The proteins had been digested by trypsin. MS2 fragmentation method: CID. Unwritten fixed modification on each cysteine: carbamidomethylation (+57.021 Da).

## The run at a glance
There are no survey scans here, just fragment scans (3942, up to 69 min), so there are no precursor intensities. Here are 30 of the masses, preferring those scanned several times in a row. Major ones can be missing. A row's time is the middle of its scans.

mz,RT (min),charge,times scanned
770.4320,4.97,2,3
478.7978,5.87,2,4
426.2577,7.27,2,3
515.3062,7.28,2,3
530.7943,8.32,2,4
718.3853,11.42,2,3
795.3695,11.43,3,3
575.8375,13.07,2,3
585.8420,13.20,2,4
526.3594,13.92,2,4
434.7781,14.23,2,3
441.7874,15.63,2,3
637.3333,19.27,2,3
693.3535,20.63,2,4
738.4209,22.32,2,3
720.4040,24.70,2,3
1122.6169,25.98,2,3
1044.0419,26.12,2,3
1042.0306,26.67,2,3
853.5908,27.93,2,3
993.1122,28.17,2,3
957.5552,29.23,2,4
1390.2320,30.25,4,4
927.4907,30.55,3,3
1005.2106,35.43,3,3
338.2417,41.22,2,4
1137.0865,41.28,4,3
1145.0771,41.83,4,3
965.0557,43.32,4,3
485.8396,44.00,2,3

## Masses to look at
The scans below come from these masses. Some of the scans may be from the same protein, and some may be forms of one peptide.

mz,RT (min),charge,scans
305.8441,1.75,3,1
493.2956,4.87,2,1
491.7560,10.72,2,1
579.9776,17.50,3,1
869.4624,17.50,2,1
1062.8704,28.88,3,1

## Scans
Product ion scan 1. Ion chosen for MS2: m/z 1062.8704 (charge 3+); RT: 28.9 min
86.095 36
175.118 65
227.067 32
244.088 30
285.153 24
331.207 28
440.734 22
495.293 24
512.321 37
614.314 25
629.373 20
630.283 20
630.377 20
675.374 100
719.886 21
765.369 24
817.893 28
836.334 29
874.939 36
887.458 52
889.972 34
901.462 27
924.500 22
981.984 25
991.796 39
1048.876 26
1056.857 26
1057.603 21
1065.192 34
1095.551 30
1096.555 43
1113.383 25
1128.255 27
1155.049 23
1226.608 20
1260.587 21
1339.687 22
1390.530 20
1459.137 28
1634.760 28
Peptide matches:
#1 LRELYPDEQDLFDIVLMTNNHAQVGVR via the M+1 peak, highly likely, 90%
Protein: 5'-nucleotidase, cytosolic IB (NT5C1B, F7AJ59)
Marked peaks:
| m/z | ion |
|---|---|
| 86.095 | imm(L/I) |
| 175.118 | y1+ |
| 285.153 | internal-QVG |
| 331.207 | y3+ |
| 440.734 | y8++ |
| 495.293 | b4-NH3+ |
| 512.321 | b4+ |
| 629.373 | y6+ |
| 630.377 | y6+ isotope |
| 675.374 | b5+ |
| 719.886 | y13++ |
| 817.893 | b13++ |
| 887.458 | b7+ |
| 1056.857 | p-NH3+++ |
| 1095.551 | y10+ |
| 1096.555 | b18++ |
| 1226.608 | y11+ |
| 1339.687 | y12+ |
| 1634.760 | b13+ |

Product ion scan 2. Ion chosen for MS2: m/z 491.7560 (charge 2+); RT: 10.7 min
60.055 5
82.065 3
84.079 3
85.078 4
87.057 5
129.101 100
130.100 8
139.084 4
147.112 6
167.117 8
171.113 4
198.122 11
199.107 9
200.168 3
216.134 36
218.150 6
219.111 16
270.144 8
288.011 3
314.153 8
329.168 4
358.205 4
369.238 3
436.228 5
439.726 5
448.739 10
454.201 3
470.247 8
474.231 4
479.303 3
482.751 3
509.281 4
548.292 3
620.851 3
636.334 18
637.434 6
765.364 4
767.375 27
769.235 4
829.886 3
Peptide matches:
#1 SKMSLSMAK, almost certain, 99%
Marked peaks:
| m/z | ion |
|---|---|
| 84.079 | imm(K-NH3) |
| 129.101 | y1-H2O+ |
| 147.112 | y1+ |
| 198.122 | b2-H2O+ |
| 199.107 | b2-NH3+ |
| 216.134 | b2+ |
| 218.150 | y2+ |
| 329.168 | b3-H2O+ |
| 436.228 | y4+ |
| 439.726 | y8-NH3++ |
| 482.751 | p-H2O++ |
| 636.334 | y6+ |
| 765.364 | b7+ |
| 767.375 | y7+ |

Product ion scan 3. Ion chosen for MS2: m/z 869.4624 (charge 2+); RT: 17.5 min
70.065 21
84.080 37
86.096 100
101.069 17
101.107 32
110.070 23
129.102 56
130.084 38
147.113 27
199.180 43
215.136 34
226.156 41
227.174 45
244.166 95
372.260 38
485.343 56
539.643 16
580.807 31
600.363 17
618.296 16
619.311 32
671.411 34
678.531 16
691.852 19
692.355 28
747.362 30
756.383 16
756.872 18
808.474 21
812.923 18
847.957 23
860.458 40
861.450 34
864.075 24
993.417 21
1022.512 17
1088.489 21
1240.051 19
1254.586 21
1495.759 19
Peptide matches:
#1 LLETNMDIHADIKPK, almost certain, 99%
Marked peaks:
| m/z | ion |
|---|---|
| 70.065 | imm(P) |
| 84.080 | imm(K-NH3) |
| 86.096 | imm(L/I) |
| 101.107 | imm(K) |
| 110.070 | imm(H) |
| 129.102 | y1-H2O+ |
| 130.084 | y1-NH3+ |
| 147.113 | y1+ |
| 199.180 | a2+ |
| 226.156 | y2-H2O+ |
| 227.174 | b2+ |
| 244.166 | y2+ |
| 372.260 | y3+ |
| 485.343 | y4+ |
| 600.363 | y5+ |
| 618.296 | b11-H2O++ |
| 671.411 | y6+ |
| 691.852 | y12++ |
| 692.355 | y12++ isotope |
| 747.362 | y13-H2O++ |
| 756.383 | y13++ |
| 808.474 | y7+ |
| 812.923 | y14++ |
| 860.458 | p-H2O++ |

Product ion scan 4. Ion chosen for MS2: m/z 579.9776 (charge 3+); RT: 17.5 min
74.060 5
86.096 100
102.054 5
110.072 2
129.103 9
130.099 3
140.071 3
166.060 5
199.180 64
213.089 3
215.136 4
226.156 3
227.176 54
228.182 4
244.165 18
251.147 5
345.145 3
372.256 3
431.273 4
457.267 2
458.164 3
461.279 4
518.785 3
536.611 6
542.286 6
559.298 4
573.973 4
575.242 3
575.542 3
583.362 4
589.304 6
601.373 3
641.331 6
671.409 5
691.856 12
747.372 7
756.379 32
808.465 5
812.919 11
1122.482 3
The same neutral mass as scan 3, at another charge and at about the same time. Recurring here: that scan's b2+, y2+, y3+, y6+, y7+, y12++, y13++ and y14++.
Peptide matches:
#1 LLETNMDIHADIKPK, almost certain, 99%
Marked peaks:
| m/z | ion |
|---|---|
| 74.060 | y1++ |
| 86.096 | imm(L/I) |
| 102.054 | imm(E) |
| 110.072 | imm(H) |
| 129.103 | y1-H2O+ |
| 199.180 | a2+ |
| 226.156 | y2-H2O+ |
| 227.176 | b2+ |
| 244.165 | y2+ |
| 251.147 | internal-IH |
| 372.256 | y3+ |
| 457.267 | b4+ |
| 461.279 | y8++ |
| 518.785 | y9++ |
| 542.286 | y14+++ |
| 573.973 | p-H2O+++ |
| 641.331 | y11++ |
| 671.409 | y6+ |
| 691.856 | y12++ |
| 747.372 | y13-H2O++ |
| 756.379 | y13++ |
| 808.465 | y7+ |
| 812.919 | y14++ |

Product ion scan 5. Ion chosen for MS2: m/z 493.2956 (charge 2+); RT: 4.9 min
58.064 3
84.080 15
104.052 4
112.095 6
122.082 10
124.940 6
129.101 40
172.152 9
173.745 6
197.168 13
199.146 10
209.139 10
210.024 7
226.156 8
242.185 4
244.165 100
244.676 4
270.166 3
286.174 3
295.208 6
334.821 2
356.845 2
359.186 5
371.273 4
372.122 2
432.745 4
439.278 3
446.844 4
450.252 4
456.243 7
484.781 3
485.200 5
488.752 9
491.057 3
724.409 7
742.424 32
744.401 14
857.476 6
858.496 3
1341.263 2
Peptide matches:
#1 KIAWKDPK, almost certain, 98%
Marked peaks:
| m/z | ion |
|---|---|
| 84.080 | imm(K-NH3) |
| 129.101 | y1-H2O+ |
| 226.156 | y2-H2O+ |
| 242.185 | b2+ |
| 244.165 | y2+ |
| 295.208 | b3-H2O+ |
| 359.186 | y3+ |
| 484.781 | p-NH3++ |
| 724.409 | b6-H2O+ |
| 742.424 | b6+ |
| 744.401 | y6+ |
| 857.476 | y7+ |

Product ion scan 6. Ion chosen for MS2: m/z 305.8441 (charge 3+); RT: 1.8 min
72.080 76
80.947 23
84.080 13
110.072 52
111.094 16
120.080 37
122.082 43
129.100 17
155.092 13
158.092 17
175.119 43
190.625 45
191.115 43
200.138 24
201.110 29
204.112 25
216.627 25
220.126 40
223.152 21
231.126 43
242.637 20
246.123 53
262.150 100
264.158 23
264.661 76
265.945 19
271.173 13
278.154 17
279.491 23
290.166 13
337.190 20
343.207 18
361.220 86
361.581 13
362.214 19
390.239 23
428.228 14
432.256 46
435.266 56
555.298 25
Peptide matches:
#1 HKAFAVSR, almost certain, 98%
Marked peaks:
| m/z | ion |
|---|---|
| 72.080 | imm(V) |
| 84.080 | imm(K-NH3) |
| 110.072 | imm(H) |
| 120.080 | imm(F) |
| 158.092 | y1-NH3+ |
| 175.119 | y1+ |
| 200.138 | internal-KA |
| 242.637 | b4++ |
| 262.150 | y2+ |
| 278.154 | b5++ |
| 290.166 | y5++ |
| 343.207 | y3-H2O+ |
| 361.220 | y3+ |
| 432.256 | y4+ |
| 555.298 | b5+ |

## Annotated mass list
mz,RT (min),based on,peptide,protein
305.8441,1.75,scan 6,HKAFAVSR,-
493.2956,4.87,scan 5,KIAWKDPK,-
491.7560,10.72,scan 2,SKMSLSMAK,-
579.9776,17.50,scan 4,LLETNMDIHADIKPK,-
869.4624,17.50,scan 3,LLETNMDIHADIKPK,-
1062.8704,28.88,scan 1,LRELYPDEQDLFDIVLMTNNHAQVGVR via the M+1 peak,NT5C1B